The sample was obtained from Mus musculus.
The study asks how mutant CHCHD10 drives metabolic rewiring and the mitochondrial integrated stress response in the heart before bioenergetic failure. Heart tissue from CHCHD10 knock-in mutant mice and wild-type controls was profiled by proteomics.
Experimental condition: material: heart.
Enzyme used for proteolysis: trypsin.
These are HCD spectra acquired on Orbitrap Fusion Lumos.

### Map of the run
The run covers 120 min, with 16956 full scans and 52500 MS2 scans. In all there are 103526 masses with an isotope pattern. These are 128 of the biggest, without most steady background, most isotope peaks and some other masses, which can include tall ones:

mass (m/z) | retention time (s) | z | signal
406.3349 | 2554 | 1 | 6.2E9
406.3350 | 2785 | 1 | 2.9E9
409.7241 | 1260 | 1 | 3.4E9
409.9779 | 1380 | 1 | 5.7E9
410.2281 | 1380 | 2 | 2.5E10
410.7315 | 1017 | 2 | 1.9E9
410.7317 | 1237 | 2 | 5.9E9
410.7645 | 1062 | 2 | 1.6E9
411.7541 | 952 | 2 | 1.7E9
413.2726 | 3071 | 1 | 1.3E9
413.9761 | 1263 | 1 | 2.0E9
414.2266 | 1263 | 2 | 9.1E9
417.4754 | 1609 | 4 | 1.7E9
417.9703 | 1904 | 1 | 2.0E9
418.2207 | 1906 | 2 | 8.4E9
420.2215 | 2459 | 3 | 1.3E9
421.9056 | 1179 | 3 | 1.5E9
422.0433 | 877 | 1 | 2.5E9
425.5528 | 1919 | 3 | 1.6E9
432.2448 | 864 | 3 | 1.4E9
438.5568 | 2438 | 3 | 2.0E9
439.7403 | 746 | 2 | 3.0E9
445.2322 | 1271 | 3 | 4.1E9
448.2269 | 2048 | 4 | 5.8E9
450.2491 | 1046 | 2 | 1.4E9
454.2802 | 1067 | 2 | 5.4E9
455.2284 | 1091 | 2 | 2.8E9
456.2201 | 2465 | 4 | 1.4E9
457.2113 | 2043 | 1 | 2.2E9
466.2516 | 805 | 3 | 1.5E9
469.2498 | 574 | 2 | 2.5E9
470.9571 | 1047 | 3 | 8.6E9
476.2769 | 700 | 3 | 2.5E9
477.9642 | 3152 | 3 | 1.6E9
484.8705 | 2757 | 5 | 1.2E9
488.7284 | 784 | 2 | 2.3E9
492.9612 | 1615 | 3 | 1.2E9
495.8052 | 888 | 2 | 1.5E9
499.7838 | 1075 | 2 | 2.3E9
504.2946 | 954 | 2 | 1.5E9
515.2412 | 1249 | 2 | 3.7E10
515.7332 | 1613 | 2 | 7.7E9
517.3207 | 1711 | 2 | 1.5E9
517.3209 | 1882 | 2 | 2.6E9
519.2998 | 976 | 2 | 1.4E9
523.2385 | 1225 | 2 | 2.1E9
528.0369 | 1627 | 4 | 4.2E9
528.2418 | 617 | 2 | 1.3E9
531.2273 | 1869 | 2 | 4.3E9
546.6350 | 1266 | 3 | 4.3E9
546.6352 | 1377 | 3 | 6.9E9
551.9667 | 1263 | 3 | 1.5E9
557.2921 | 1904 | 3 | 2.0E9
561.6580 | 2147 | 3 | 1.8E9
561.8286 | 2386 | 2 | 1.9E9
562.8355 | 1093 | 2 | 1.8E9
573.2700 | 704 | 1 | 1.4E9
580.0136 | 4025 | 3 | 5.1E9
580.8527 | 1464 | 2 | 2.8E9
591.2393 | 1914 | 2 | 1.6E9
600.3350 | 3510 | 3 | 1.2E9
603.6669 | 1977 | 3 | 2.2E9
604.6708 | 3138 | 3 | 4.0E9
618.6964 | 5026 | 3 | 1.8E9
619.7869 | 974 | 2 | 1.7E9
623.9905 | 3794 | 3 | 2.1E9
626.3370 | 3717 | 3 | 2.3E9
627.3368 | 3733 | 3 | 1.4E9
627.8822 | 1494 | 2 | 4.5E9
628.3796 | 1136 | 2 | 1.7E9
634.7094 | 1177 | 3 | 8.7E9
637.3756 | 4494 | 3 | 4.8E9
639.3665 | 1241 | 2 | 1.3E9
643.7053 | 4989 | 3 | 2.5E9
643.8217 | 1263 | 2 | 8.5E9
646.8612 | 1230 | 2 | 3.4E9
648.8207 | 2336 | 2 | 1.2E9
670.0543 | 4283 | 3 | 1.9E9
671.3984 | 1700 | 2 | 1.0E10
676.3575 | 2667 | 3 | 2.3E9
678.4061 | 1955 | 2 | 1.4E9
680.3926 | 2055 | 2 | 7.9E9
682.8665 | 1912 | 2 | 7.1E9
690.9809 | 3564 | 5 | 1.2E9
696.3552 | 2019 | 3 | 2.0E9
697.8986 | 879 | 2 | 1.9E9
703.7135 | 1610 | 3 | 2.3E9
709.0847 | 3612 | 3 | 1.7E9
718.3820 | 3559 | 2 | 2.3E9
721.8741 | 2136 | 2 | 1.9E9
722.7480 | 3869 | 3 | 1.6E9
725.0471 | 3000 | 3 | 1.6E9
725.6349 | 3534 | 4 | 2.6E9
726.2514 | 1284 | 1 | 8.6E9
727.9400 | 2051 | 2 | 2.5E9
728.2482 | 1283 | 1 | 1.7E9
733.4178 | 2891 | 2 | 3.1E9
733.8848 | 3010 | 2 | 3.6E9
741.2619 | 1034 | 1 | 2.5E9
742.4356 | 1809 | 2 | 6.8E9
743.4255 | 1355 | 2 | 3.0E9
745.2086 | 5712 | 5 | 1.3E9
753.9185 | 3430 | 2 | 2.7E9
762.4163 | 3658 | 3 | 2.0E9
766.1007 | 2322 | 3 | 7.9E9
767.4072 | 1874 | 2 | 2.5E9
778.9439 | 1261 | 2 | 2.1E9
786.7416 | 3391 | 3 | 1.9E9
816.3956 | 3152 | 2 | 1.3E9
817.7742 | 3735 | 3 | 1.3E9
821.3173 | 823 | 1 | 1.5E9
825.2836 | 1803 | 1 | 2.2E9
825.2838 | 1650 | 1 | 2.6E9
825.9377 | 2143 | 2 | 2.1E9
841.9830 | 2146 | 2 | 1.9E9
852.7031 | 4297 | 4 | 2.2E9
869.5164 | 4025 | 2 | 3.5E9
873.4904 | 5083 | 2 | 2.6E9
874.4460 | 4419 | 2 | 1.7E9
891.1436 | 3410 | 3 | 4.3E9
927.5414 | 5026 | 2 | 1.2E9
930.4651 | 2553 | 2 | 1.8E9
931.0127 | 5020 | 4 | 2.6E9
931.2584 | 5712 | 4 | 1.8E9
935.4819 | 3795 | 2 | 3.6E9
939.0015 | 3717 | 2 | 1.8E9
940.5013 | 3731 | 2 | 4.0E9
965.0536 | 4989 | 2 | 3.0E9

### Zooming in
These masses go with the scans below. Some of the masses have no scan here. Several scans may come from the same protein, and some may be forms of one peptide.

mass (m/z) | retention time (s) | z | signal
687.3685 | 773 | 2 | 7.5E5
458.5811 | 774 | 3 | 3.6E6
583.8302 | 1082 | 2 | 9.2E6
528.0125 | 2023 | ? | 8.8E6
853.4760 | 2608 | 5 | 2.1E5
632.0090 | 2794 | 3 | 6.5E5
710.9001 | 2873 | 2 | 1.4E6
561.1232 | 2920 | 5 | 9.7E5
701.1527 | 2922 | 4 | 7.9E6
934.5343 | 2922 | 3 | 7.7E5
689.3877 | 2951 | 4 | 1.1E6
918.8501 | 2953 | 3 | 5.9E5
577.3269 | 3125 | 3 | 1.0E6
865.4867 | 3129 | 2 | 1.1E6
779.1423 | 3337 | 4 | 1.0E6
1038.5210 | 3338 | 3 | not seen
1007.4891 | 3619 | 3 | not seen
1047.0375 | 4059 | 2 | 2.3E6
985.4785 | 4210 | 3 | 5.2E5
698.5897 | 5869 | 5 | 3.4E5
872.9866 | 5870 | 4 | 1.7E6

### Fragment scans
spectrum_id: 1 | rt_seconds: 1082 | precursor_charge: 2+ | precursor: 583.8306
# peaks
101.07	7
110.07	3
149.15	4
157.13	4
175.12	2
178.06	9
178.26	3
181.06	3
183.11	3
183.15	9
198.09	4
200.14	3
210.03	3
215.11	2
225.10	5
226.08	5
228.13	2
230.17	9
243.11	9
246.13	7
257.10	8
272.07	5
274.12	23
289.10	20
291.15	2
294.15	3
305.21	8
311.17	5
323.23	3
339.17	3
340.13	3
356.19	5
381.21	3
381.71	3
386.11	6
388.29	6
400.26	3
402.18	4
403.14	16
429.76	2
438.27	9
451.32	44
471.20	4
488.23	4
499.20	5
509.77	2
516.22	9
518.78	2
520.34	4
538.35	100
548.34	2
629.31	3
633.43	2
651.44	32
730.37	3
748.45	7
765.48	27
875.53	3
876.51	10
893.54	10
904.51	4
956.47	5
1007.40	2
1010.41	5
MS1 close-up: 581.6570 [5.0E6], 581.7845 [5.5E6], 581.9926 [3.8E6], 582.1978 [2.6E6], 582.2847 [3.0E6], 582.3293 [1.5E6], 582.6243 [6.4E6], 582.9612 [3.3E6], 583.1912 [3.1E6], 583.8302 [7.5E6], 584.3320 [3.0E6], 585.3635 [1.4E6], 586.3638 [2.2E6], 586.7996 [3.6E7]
Peak annotations: 451.32 y1 | 538.35 y2 | 651.44 y3 | 765.48 y4 | 893.54 y5 | 274.12 b2 | 402.18 b3 | 516.22 b4 | 629.31 b5 | 520.34 y2-18 | 633.43 y3-18 | 748.45 y4-17 | 875.53 y5-18 | 876.51 y5-17 | 438.27 y5-18(2+) | 518.78 y6-17(2+) | 499.20 b4-17 | 246.13 a2 | 488.23 a4 | 200.14 internal-NL-28 | 215.11 internal-QN-28 | 228.13 internal-NL | 243.11 internal-QN | 289.10 internal-C(+57.02)Q | 356.19 internal-QNL | 403.14 internal-C(+57.02)QN | 101.07 immonium Q | 305.21 intact tag
Match: IC(+57.02)QNLSK(+304.21)
Posterior probability: 98%
Protein: Vitamin D-binding protein (Gc, P21614)

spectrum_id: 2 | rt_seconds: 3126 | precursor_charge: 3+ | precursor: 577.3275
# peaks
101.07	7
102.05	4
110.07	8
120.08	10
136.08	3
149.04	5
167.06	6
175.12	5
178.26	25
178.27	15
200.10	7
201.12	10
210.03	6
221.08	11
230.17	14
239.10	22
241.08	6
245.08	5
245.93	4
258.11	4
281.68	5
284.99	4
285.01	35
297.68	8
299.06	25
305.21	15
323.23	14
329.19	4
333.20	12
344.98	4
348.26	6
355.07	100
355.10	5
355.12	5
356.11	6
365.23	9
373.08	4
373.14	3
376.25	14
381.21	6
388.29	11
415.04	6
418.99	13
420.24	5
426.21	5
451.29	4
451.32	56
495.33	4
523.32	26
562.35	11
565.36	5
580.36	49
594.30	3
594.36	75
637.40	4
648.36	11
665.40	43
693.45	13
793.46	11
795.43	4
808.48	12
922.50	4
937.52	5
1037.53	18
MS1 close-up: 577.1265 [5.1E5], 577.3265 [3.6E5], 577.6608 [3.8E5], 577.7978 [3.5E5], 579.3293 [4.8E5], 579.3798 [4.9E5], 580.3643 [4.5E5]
Peak annotations: 451.32 y1 | 580.36 y2 | 693.45 y3 | 808.48 y4 | 937.52 y5 | 376.25 b1 | 523.32 b2 | 594.36 b3 | 665.40 b4 | 793.46 b5 | 922.50 b6 | 1037.53 b7 | 562.35 y2-18 | 281.68 y2-18(2+) | 348.26 a1 | 495.33 a2 | 637.40 a4 | 200.10 internal-AQ | 245.08 internal-ED | 258.11 internal-QE | 373.14 internal-QED | 101.07 immonium Q | 102.05 immonium E | 120.08 immonium F | 305.21 intact tag
Match: (+304.21)-AFAAQEDLEK(+304.21)
Posterior probability: 99%
Protein: Radixin (Rdx, P26043)

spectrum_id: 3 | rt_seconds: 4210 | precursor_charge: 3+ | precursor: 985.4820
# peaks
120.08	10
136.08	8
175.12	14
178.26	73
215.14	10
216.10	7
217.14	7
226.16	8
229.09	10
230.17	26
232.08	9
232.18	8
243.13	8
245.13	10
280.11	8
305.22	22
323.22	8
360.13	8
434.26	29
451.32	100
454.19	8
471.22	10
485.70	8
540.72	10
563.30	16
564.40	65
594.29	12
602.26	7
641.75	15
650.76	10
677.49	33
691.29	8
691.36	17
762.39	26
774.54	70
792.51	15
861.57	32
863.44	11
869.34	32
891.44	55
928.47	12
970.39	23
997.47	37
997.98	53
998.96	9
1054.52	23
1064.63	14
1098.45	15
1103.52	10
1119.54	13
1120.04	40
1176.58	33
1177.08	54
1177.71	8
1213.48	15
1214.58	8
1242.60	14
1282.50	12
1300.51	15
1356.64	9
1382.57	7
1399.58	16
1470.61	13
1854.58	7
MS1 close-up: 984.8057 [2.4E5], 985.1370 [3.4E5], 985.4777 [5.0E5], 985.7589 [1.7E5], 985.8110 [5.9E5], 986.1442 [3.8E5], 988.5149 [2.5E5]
Peak annotations: 451.32 y1 | 564.40 y2 | 677.49 y3 | 774.54 y4 | 861.57 y5 | 1177.71 y8 | 434.26 b1 | 594.29 b2 | 869.34 b4 | 970.39 b5 | 1098.45 b6 | 1213.48 b7 | 1300.51 b8 | 1399.58 b9 | 1470.61 b10 | 1282.50 b8-18 | 120.08 immonium F | 305.22 intact tag
Match: (+304.21)-EC(+57.02)C(+57.02)DTQDSVAC(+57.02)FSTQSPLLK(+304.21)
Posterior probability: 99%
Protein: Vitamin D-binding protein (Gc, P21614)

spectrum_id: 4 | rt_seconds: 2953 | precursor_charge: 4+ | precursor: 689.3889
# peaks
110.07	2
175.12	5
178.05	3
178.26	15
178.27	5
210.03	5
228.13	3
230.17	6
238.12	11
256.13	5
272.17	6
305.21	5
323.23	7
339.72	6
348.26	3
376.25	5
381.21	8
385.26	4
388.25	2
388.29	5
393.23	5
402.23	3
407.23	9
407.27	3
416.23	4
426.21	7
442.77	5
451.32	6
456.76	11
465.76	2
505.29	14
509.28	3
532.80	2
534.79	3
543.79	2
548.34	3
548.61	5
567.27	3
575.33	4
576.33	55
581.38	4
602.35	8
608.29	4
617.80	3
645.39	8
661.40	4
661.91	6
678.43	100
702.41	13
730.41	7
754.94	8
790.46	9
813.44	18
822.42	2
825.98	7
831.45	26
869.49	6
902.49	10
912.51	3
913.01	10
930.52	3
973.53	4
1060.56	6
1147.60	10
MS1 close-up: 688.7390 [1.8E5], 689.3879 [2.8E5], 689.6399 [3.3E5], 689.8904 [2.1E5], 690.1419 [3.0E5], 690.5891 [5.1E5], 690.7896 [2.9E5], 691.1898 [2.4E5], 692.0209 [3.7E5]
Peak annotations: 175.12 y1 | 272.17 y2 | 385.26 y3 | 581.38 y5 | 678.43 y6 | 339.72 y6(2+) | 661.91 y9(2+) | 754.94 y11(2+) | 790.46 y12(2+) | 825.98 y13(2+) | 869.49 y14(2+) | 913.01 y15(2+) | 376.25 b1 | 505.29 b2 | 576.33 b3 | 730.41 b5 | 831.45 b6 | 930.52 b7 | 661.40 y6-17 | 813.44 b6-18 | 912.51 b7-18 | 348.26 a1 | 548.34 a3 | 702.41 a5 | 238.12 internal-PGT-18 | 256.13 internal-PGT | 407.27 internal-PPVL | 645.39 internal-PK(+304.21)D | 305.21 intact tag
Match: (+304.21)-AEAPGTVSSAAEGPK(+304.21)DPPVLPR
Posterior probability: 99%
Protein: NudC domain-containing protein 3 (Nudcd3, Q8R1N4)

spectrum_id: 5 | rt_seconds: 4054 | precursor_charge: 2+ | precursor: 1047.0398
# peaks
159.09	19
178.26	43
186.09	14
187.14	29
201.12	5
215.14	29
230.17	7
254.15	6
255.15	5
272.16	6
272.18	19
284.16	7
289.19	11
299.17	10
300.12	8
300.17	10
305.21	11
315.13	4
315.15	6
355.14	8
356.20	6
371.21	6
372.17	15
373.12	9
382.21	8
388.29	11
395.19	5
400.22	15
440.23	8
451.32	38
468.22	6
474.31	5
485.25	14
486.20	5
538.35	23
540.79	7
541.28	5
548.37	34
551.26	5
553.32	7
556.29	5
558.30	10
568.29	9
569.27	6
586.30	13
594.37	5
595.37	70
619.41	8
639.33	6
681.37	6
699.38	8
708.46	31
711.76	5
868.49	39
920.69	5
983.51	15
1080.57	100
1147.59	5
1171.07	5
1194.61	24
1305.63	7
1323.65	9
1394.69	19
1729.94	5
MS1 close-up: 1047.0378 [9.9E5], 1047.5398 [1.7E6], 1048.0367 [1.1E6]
Peak annotations: 451.32 y1 | 538.35 y2 | 595.37 y3 | 708.46 y4 | 868.49 y5 | 983.51 y6 | 1080.57 y7 | 1194.61 y8 | 1323.65 y9 | 1394.69 y10 | 215.14 b2 | 272.16 b3 | 400.22 b4 | 586.30 b5 | 699.38 b6 | 1305.63 y9-18 | 254.15 b3-18 | 382.21 b4-18 | 568.29 b5-18 | 569.27 b5-17 | 681.37 b6-18 | 187.14 a2 | 558.30 a5 | 186.09 internal-GQ | 272.18 internal-WI-28 | 299.17 internal-LGQ | 300.17 internal-WI | 315.13 internal-AEN | 315.15 internal-QW | 371.21 internal-WIA | 372.17 internal-GQW | 373.12 internal-PDC(+57.02) | 485.25 internal-LGQW | 159.09 immonium W | 305.21 intact tag
Match: TLGQWIAENPDC(+57.02)LGSK(+304.21)
Posterior probability: 99%
Protein: Mannose-6-phosphate isomerase (Mpi, Q924M7)

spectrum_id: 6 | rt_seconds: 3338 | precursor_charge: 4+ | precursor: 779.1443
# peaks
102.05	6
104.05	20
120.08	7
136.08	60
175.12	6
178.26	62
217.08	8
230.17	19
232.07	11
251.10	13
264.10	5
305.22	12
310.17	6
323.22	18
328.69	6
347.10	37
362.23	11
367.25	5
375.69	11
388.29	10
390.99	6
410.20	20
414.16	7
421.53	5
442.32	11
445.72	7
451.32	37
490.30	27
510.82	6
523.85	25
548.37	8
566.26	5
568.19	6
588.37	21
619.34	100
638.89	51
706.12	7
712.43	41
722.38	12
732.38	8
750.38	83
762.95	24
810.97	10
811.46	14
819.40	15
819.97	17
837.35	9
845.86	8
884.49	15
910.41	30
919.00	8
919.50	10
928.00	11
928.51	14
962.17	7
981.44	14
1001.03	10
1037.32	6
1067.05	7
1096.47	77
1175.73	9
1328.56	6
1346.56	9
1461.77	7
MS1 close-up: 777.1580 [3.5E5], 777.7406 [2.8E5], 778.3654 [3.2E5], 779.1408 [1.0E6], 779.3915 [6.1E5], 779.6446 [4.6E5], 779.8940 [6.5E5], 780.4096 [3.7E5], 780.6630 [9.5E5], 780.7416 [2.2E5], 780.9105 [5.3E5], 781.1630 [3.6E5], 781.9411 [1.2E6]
Peak annotations: 451.32 y1 | 442.32 y2(2+) | 523.85 y3(2+) | 1175.73 y4 | 588.37 y4(2+) | 638.89 y5(2+) | 712.43 y6(2+) | 762.95 y7(2+) | 819.97 y8(2+) | 884.49 y9(2+) | 928.00 y10(2+) | 1067.05 y12(2+) | 362.23 b1 | 490.30 b2 | 619.34 b3 | 750.38 b4 | 910.41 b5 | 981.44 b6 | 1096.47 b7 | 1346.56 b9 | 810.97 y8-18(2+) | 811.46 y8-17(2+) | 919.00 y10-18(2+) | 919.50 y10-17(2+) | 1001.03 y11-17(2+) | 732.38 b4-18 | 1328.56 b9-18 | 722.38 a4 | 217.08 internal-SE | 232.07 internal-C(+57.02)A | 251.10 internal-YS | 347.10 internal-C(+57.02)AD | 102.05 immonium E | 104.05 immonium M | 120.08 immonium F | 136.08 immonium Y | 305.22 intact tag | 928.51 y10(2+) iso1
Match: (+304.21)-GQEMC(+57.02)ADYSENTFTEYK(+304.21)K(+304.21)
Posterior probability: 99%
Protein: Vitamin D-binding protein (Gc, P21614)

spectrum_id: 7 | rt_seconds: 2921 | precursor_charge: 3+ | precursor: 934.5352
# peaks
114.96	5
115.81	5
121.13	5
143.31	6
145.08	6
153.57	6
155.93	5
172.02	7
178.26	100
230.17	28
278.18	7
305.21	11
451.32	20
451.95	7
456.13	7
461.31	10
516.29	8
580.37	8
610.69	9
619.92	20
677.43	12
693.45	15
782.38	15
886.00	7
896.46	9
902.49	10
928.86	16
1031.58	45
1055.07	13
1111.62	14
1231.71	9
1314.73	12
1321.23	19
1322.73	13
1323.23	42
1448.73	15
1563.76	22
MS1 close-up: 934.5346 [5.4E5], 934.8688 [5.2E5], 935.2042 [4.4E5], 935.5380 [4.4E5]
Peak annotations: 451.32 y1 | 580.37 y2 | 693.45 y3 | 619.92 y5(2+) | 677.43 y6(2+) | 886.00 y10(2+) | 461.31 b1 | 1031.58 b7 | 516.29 b7(2+) | 1448.73 b11 | 1563.76 b12 | 782.38 b12(2+) | 1055.07 b14(2+) | 1111.62 b15(2+) | 928.86 prec-17(3+) | 305.21 intact tag
Match: (+304.21)-RGGEVLDSSQDDIK(+304.21)LEK(+304.21)
Posterior probability: 90%
Protein: ATP-dependent clpX-like chaperone, mitochondrial (Clpx, Q9JHS4)

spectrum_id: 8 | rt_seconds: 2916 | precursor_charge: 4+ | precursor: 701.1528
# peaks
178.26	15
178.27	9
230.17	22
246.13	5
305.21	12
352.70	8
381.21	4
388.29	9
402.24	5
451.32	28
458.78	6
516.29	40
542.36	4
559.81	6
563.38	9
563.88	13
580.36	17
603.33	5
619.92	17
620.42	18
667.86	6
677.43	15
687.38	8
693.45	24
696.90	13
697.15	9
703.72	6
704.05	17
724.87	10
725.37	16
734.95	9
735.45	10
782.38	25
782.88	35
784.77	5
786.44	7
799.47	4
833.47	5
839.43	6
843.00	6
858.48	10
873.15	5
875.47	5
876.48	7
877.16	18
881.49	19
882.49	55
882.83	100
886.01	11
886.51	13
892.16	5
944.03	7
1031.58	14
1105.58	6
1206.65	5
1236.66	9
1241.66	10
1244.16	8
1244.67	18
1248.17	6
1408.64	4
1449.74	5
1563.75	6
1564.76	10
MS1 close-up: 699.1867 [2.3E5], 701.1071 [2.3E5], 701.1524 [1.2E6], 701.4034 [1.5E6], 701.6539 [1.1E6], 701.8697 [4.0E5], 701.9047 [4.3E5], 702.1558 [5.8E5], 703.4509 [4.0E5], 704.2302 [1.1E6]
Same neutral mass as scan 7, at another charge and at about the same time. The peaks in common include scan 7's b12, b12(2+), y1, y2, y3, y5(2+), y6(2+) and y10(2+).
Peak annotations: 451.32 y1 | 580.36 y2 | 693.45 y3 | 563.38 y4(2+) | 619.92 y5(2+) | 677.43 y6(2+) | 734.95 y7(2+) | 886.01 y10(2+) | 352.70 b4(2+) | 402.24 b5(2+) | 458.78 b6(2+) | 1031.58 b7 | 516.29 b7(2+) | 559.81 b8(2+) | 603.33 b9(2+) | 724.87 b11(2+) | 1563.75 b12 | 782.38 b12(2+) | 703.72 b14(3+) | 687.38 b4-17 | 786.44 b5-17 | 696.90 prec-17(4+) | 305.21 intact tag | 563.88 y4(2+) iso1 | 620.42 y5(2+) iso1 | 697.15 prec-17(4+) iso1 | 725.37 b11(2+) iso1 | 735.45 y7(2+) iso1 | 782.88 b12(2+) iso1 | 886.51 y10(2+) iso1 | 1564.76 b12 iso1
Match: (+304.21)-RGGEVLDSSQDDIK(+304.21)LEK(+304.21)
Posterior probability: 99%
Protein: ATP-dependent clpX-like chaperone, mitochondrial (Clpx, Q9JHS4)

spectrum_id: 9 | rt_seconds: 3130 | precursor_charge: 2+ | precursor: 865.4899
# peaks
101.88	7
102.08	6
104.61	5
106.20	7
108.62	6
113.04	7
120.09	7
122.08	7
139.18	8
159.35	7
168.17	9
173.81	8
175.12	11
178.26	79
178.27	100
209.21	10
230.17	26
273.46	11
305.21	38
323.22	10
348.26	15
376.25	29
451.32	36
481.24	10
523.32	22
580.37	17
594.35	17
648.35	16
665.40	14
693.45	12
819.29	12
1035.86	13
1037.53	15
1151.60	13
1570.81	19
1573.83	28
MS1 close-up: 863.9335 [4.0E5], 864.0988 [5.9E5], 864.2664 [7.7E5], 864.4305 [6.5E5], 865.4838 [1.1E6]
Same neutral mass as scan 2, in a different charge state and at about the same time. The peaks in common include that scan's b1, b2, b3, b4, b7, y1, y2 and y3.
Peak annotations: 451.32 y1 | 580.37 y2 | 693.45 y3 | 376.25 b1 | 523.32 b2 | 594.35 b3 | 665.40 b4 | 1037.53 b7 | 348.26 a1 | 305.21 intact tag
Match: (+304.21)-AFAAQEDLEK(+304.21)
Posterior probability: 99%
Protein: Radixin (Rdx, P26043)

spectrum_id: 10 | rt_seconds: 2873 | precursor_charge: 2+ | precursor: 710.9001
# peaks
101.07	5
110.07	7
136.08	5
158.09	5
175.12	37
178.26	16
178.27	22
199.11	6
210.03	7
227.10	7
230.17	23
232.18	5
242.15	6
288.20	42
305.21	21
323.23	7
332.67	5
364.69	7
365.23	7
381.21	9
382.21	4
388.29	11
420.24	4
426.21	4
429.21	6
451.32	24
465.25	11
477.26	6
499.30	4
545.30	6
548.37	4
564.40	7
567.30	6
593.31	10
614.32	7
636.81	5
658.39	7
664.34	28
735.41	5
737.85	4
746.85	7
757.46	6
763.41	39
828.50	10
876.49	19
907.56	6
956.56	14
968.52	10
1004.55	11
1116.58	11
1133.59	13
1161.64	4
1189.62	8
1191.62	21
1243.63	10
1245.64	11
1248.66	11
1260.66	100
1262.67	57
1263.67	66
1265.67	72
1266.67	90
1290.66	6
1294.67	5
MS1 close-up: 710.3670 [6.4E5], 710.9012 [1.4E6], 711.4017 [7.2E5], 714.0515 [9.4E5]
Peak annotations: 175.12 y1 | 288.20 y2 | 545.30 y4 | 658.39 y5 | 757.46 y6 | 828.50 y7 | 956.56 y8 | 465.25 b1 | 593.31 b2 | 664.34 b3 | 763.41 b4 | 876.49 b5 | 1004.55 b6 | 1133.59 b7 | 158.09 y1-17 | 735.41 a4 | 101.07 immonium Q | 305.21 intact tag
Match: (+304.21)-C(+57.02)QAVIQELR
Posterior probability: 99%
Protein: Cx9C motif-containing protein 4 (Cmc4, Q61908)

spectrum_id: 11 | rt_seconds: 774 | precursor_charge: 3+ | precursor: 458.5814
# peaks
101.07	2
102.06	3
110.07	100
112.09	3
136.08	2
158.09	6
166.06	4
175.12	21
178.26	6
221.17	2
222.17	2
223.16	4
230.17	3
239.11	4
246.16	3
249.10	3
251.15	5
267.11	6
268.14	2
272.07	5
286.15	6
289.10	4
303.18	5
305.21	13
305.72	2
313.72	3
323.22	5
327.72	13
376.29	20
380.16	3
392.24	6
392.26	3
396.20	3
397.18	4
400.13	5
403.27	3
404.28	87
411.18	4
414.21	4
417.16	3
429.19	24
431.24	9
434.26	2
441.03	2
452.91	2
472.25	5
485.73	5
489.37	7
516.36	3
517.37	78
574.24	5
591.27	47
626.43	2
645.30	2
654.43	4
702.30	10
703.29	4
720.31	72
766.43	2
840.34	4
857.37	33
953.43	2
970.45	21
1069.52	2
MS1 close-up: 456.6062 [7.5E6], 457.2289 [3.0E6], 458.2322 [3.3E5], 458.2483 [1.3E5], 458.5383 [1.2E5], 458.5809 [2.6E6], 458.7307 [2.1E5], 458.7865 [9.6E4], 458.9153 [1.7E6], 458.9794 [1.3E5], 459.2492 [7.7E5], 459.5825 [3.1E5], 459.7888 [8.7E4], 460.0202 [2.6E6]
Peak annotations: 175.12 y1 | 303.18 y2 | 431.24 y3 | 591.27 y4 | 720.31 y5 | 857.37 y6 | 429.19 y6(2+) | 970.45 y7 | 485.73 y7(2+) | 404.28 b1 | 517.37 b2 | 654.43 b3 | 327.72 b3(2+) | 392.24 b4(2+) | 472.25 b5(2+) | 158.09 y1-17 | 286.15 y2-17 | 414.21 y3-17 | 574.24 y4-17 | 702.30 y5-18 | 703.29 y5-17 | 840.34 y6-17 | 953.43 y7-17 | 376.29 a1 | 489.37 a2 | 626.43 a3 | 452.91 prec-17(3+) | 223.16 internal-IH-28 | 239.11 internal-HE-28 | 249.10 internal-HE-18 | 251.15 internal-IH | 267.11 internal-HE | 289.10 internal-C(+57.02)Q | 417.16 internal-C(+57.02)QQ | 101.07 immonium Q | 102.06 immonium E | 110.07 immonium H | 112.09 immonium R-17 | 305.21 intact tag
Match: (+304.21)-VIHEC(+57.02)QQR
Posterior probability: 99%
Protein: Cullin-2 (Cul2, Q9D4H8)

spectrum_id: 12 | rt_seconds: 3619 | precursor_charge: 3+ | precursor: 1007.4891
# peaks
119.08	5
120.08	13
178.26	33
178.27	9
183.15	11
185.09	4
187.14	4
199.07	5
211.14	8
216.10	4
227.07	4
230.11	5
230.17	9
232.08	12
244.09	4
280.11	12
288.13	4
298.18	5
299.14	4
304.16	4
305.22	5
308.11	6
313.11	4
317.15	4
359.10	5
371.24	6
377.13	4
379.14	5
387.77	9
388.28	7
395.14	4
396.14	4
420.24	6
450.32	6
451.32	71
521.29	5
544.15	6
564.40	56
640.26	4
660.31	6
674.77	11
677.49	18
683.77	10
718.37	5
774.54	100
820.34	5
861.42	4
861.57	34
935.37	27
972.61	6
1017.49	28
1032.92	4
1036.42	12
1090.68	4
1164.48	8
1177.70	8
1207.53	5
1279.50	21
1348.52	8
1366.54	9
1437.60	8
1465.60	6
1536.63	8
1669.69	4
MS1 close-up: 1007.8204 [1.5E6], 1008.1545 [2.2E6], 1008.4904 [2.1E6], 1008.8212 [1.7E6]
Against scan 3, the neutral mass is about 66.02 Da heavier. Recurring here: scan 3's y1, y2, y3, y4, y5 and y8. Moved by the same mass: that scan's b2 to 660.31 (b5 here), b4 to 935.37 (b7 here), b5 to 1036.42 (b8 here), b6 to 1164.48 (b9 here), b7 to 1279.50 (b10 here).
Peak annotations: 451.32 y1 | 564.40 y2 | 677.49 y3 | 774.54 y4 | 387.77 y4(2+) | 861.57 y5 | 1090.68 y7 | 1177.70 y8 | 371.24 b3 | 660.31 b5 | 820.34 b6 | 935.37 b7 | 1036.42 b8 | 1164.48 b9 | 1279.50 b10 | 640.26 b10(2+) | 1366.54 b11 | 683.77 b11(2+) | 1465.60 b12 | 1536.63 b13 | 972.61 y6-17 | 1348.52 b11-18 | 674.77 b11-18(2+) | 187.14 a2 | 1437.60 a12 | 183.15 internal-PL-28 | 185.09 internal-SP | 211.14 internal-PL | 216.10 internal-QS | 230.11 internal-TQ | 232.08 internal-AC(+57.02) | 244.09 internal-QD | 280.11 internal-C(+57.02)F-28 | 298.18 internal-SPL | 299.14 internal-STQ-18 | 308.11 internal-C(+57.02)F | 317.15 internal-STQ | 377.13 internal-C(+57.02)FS-18 | 379.14 internal-AC(+57.02)F | 395.14 internal-C(+57.02)FS | 120.08 immonium F | 305.22 intact tag
Match: TLREC(+57.02)C(+57.02)DTQDSVAC(+57.02)FSTQSPLLK(+304.21)
Posterior probability: 99%
Protein: Vitamin D-binding protein (Gc, P21614)

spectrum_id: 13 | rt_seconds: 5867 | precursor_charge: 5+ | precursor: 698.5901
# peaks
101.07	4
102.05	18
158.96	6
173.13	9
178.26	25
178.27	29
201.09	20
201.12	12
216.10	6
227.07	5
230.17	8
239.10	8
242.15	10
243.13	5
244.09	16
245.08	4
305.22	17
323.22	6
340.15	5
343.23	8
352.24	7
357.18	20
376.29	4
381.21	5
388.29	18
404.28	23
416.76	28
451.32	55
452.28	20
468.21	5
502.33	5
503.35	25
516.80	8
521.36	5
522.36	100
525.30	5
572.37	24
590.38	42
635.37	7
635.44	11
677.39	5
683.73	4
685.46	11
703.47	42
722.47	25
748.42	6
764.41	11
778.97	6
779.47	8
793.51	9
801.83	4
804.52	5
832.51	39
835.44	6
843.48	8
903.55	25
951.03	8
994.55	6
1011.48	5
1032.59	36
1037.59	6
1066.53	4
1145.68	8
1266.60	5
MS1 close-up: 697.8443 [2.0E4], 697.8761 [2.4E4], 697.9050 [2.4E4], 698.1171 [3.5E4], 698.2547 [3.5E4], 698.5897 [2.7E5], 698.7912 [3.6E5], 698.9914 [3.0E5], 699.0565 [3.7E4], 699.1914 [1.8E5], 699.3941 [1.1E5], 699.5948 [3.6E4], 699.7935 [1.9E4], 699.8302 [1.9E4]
Peak annotations: 451.32 y1 | 522.36 y2 | 635.44 y3 | 722.47 y4 | 793.51 y5 | 1037.59 y7 | 778.97 y9(2+) | 843.48 y10(2+) | 951.03 y12(2+) | 994.55 y13(2+) | 404.28 b1 | 503.35 b2 | 590.38 b3 | 703.47 b4 | 832.51 b5 | 903.55 b6 | 1032.59 b7 | 1145.68 b8 | 572.37 b3-18 | 685.46 b4-18 | 376.29 a1 | 804.52 a5 | 173.13 internal-SL-28 | 201.09 internal-EA | 201.12 internal-SL | 216.10 internal-SQ | 227.07 internal-DE-18 | 242.15 internal-LQ | 243.13 internal-LE | 244.09 internal-QD | 245.08 internal-DE | 357.18 internal-LQD | 635.37 internal-SK(+304.21)D | 748.42 internal-K(+304.21)DEA | 764.41 internal-ESK(+304.21)D | 101.07 immonium Q | 102.05 immonium E | 305.22 intact tag | 779.47 y9(2+) iso1
Match: (+304.21)-VVSLEAELQDISSQESK(+304.21)DEASLAK(+304.21)
Posterior probability: 99%
Protein: Unconventional myosin-XVIIIa (Myo18a, A0A4Y5WWJ7)

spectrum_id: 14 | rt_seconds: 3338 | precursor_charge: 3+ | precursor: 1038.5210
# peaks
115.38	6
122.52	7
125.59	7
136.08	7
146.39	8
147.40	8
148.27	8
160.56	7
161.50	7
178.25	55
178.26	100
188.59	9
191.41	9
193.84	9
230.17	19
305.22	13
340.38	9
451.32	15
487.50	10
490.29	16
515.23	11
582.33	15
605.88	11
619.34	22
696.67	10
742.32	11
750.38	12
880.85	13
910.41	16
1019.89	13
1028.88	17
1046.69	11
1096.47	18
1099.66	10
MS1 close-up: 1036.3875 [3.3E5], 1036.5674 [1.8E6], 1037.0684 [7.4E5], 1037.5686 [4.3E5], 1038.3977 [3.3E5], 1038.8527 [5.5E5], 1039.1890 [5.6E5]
Same neutral mass as scan 6, in a different charge state and at about the same time. Shared peaks include scan 6's b2, b3, b4, b5, b7 and y1.
Peak annotations: 451.32 y1 | 1046.69 y3 | 490.29 b2 | 619.34 b3 | 750.38 b4 | 910.41 b5 | 1096.47 b7 | 136.08 immonium Y | 305.22 intact tag
Match: (+304.21)-GQEMC(+57.02)ADYSENTFTEYK(+304.21)K(+304.21)
Posterior probability: 90%
Protein: Vitamin D-binding protein (Gc, P21614)

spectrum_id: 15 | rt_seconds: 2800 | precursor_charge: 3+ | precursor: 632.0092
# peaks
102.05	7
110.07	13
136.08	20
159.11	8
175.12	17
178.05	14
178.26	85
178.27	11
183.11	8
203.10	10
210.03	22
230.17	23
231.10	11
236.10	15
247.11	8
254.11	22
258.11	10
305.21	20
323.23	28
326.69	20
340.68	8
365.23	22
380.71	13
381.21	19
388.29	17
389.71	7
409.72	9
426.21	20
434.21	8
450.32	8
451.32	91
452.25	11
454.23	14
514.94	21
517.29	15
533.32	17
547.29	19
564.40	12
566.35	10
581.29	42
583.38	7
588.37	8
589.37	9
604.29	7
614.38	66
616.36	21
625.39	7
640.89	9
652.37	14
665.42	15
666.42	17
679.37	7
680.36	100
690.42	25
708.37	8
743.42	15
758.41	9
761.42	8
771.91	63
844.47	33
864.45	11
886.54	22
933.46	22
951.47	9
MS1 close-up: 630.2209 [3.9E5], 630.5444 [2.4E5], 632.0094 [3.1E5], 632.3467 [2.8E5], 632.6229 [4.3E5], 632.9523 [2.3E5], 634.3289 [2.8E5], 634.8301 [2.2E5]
Peak annotations: 451.32 y1 | 614.38 y2 | 743.42 y3 | 844.47 y4 | 452.25 b1 | 581.29 b2 | 680.36 b3 | 864.45 b5 | 951.47 b6 | 517.29 b2-64 | 616.36 b3-64 | 933.46 b6-18 | 652.37 a3 | 102.05 immonium E | 136.08 immonium Y | 305.21 intact tag
Match: (+304.21)-M(+15.99)EVPSSVTEYK(+304.21)
Posterior probability: 99%
Protein: Mannose-6-phosphate isomerase (Mpi, Q924M7)

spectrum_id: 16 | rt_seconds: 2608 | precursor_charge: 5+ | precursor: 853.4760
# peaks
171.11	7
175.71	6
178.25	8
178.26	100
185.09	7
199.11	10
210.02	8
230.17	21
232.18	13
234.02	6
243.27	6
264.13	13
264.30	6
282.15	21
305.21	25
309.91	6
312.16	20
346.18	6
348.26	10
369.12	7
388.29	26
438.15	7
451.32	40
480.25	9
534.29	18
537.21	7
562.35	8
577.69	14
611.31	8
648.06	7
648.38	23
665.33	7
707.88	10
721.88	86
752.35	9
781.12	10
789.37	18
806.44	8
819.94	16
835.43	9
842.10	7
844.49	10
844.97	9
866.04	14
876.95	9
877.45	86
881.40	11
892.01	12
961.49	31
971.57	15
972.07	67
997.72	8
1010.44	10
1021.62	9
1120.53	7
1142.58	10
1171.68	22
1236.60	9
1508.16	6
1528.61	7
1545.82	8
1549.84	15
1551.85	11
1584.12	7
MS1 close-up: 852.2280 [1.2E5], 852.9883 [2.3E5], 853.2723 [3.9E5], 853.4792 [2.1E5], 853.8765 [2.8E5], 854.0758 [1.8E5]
Peak annotations: 451.32 y1 | 866.04 y7(2+) | 577.69 y7(3+) | 972.07 y9(2+) | 648.38 y9(3+) | 781.12 y13(3+) | 534.29 b3 | 665.33 b4 | 752.35 b5 | 881.40 b6 | 1010.44 b7 | 721.88 b8(2+) | 819.94 b10(2+) | 877.45 b11(2+) | 961.49 b13(2+) | 171.11 internal-PT-28 | 199.11 internal-PT | 312.16 internal-PVD | 480.25 internal-PVDPA | 562.35 internal-EK(+304.21) | 611.31 internal-PTTVPD | 305.21 intact tag
Match: (+304.21)-GGDMSEEK(+304.21)PVDPAPTTVPDGENK(+304.21)K(+304.21)DK(+304.21) via the M+1 peak
Posterior probability: 99%
Protein: Thioredoxin-related transmembrane protein 2 (Tmx2, Q9D710)

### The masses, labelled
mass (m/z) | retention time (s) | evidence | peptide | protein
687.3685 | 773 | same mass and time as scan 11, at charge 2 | (+304.21)-VIHEC(+57.02)QQR | Cul2
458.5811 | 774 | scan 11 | (+304.21)-VIHEC(+57.02)QQR | Cul2
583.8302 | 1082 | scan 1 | IC(+57.02)QNLSK(+304.21) | Gc
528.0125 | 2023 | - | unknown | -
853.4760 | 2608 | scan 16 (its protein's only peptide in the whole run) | (+304.21)-GGDMSEEK(+304.21)PVDPAPTTVPDGENK(+304.21)K(+304.21)DK(+304.21) via the M+1 peak | Tmx2 (rests on one peptide)
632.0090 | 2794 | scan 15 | (+304.21)-M(+15.99)EVPSSVTEYK(+304.21) | Mpi
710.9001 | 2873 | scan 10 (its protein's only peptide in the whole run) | (+304.21)-C(+57.02)QAVIQELR | Cmc4 (rests on one peptide)
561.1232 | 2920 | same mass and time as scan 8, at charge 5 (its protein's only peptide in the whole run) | (+304.21)-RGGEVLDSSQDDIK(+304.21)LEK(+304.21) | Clpx (rests on one peptide)
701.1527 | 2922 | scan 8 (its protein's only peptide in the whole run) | (+304.21)-RGGEVLDSSQDDIK(+304.21)LEK(+304.21) | Clpx (rests on one peptide)
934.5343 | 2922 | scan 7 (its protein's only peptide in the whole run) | (+304.21)-RGGEVLDSSQDDIK(+304.21)LEK(+304.21) | Clpx (rests on one peptide)
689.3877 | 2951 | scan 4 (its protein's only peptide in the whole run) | (+304.21)-AEAPGTVSSAAEGPK(+304.21)DPPVLPR | Nudcd3 (rests on one peptide)
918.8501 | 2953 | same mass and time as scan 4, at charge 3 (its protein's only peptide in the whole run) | (+304.21)-AEAPGTVSSAAEGPK(+304.21)DPPVLPR | Nudcd3 (rests on one peptide)
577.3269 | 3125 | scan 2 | (+304.21)-AFAAQEDLEK(+304.21) | Rdx
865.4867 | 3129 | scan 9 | (+304.21)-AFAAQEDLEK(+304.21) | Rdx
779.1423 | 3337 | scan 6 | (+304.21)-GQEMC(+57.02)ADYSENTFTEYK(+304.21)K(+304.21) | Gc
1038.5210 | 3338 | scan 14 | (+304.21)-GQEMC(+57.02)ADYSENTFTEYK(+304.21)K(+304.21) | Gc
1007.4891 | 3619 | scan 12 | TLREC(+57.02)C(+57.02)DTQDSVAC(+57.02)FSTQSPLLK(+304.21) | Gc
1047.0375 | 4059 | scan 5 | TLGQWIAENPDC(+57.02)LGSK(+304.21) | Mpi
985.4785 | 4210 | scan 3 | (+304.21)-EC(+57.02)C(+57.02)DTQDSVAC(+57.02)FSTQSPLLK(+304.21) | Gc
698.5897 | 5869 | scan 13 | (+304.21)-VVSLEAELQDISSQESK(+304.21)DEASLAK(+304.21) | Myo18a
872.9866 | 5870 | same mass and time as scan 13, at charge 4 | (+304.21)-VVSLEAELQDISSQESK(+304.21)DEASLAK(+304.21) | Myo18a

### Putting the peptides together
- Scans 1, 3, 6, 12 and 14: 4 peptides of Vitamin D-binding protein (Gc, P21614). These scans cover residues 285-291, 371-393 and 403-420 of its 476 residues.
- Scans 5 and 15: 2 peptides of Mannose-6-phosphate isomerase (Mpi, Q924M7). These scans cover residues 70-85 and 350-360 of its 423 residues.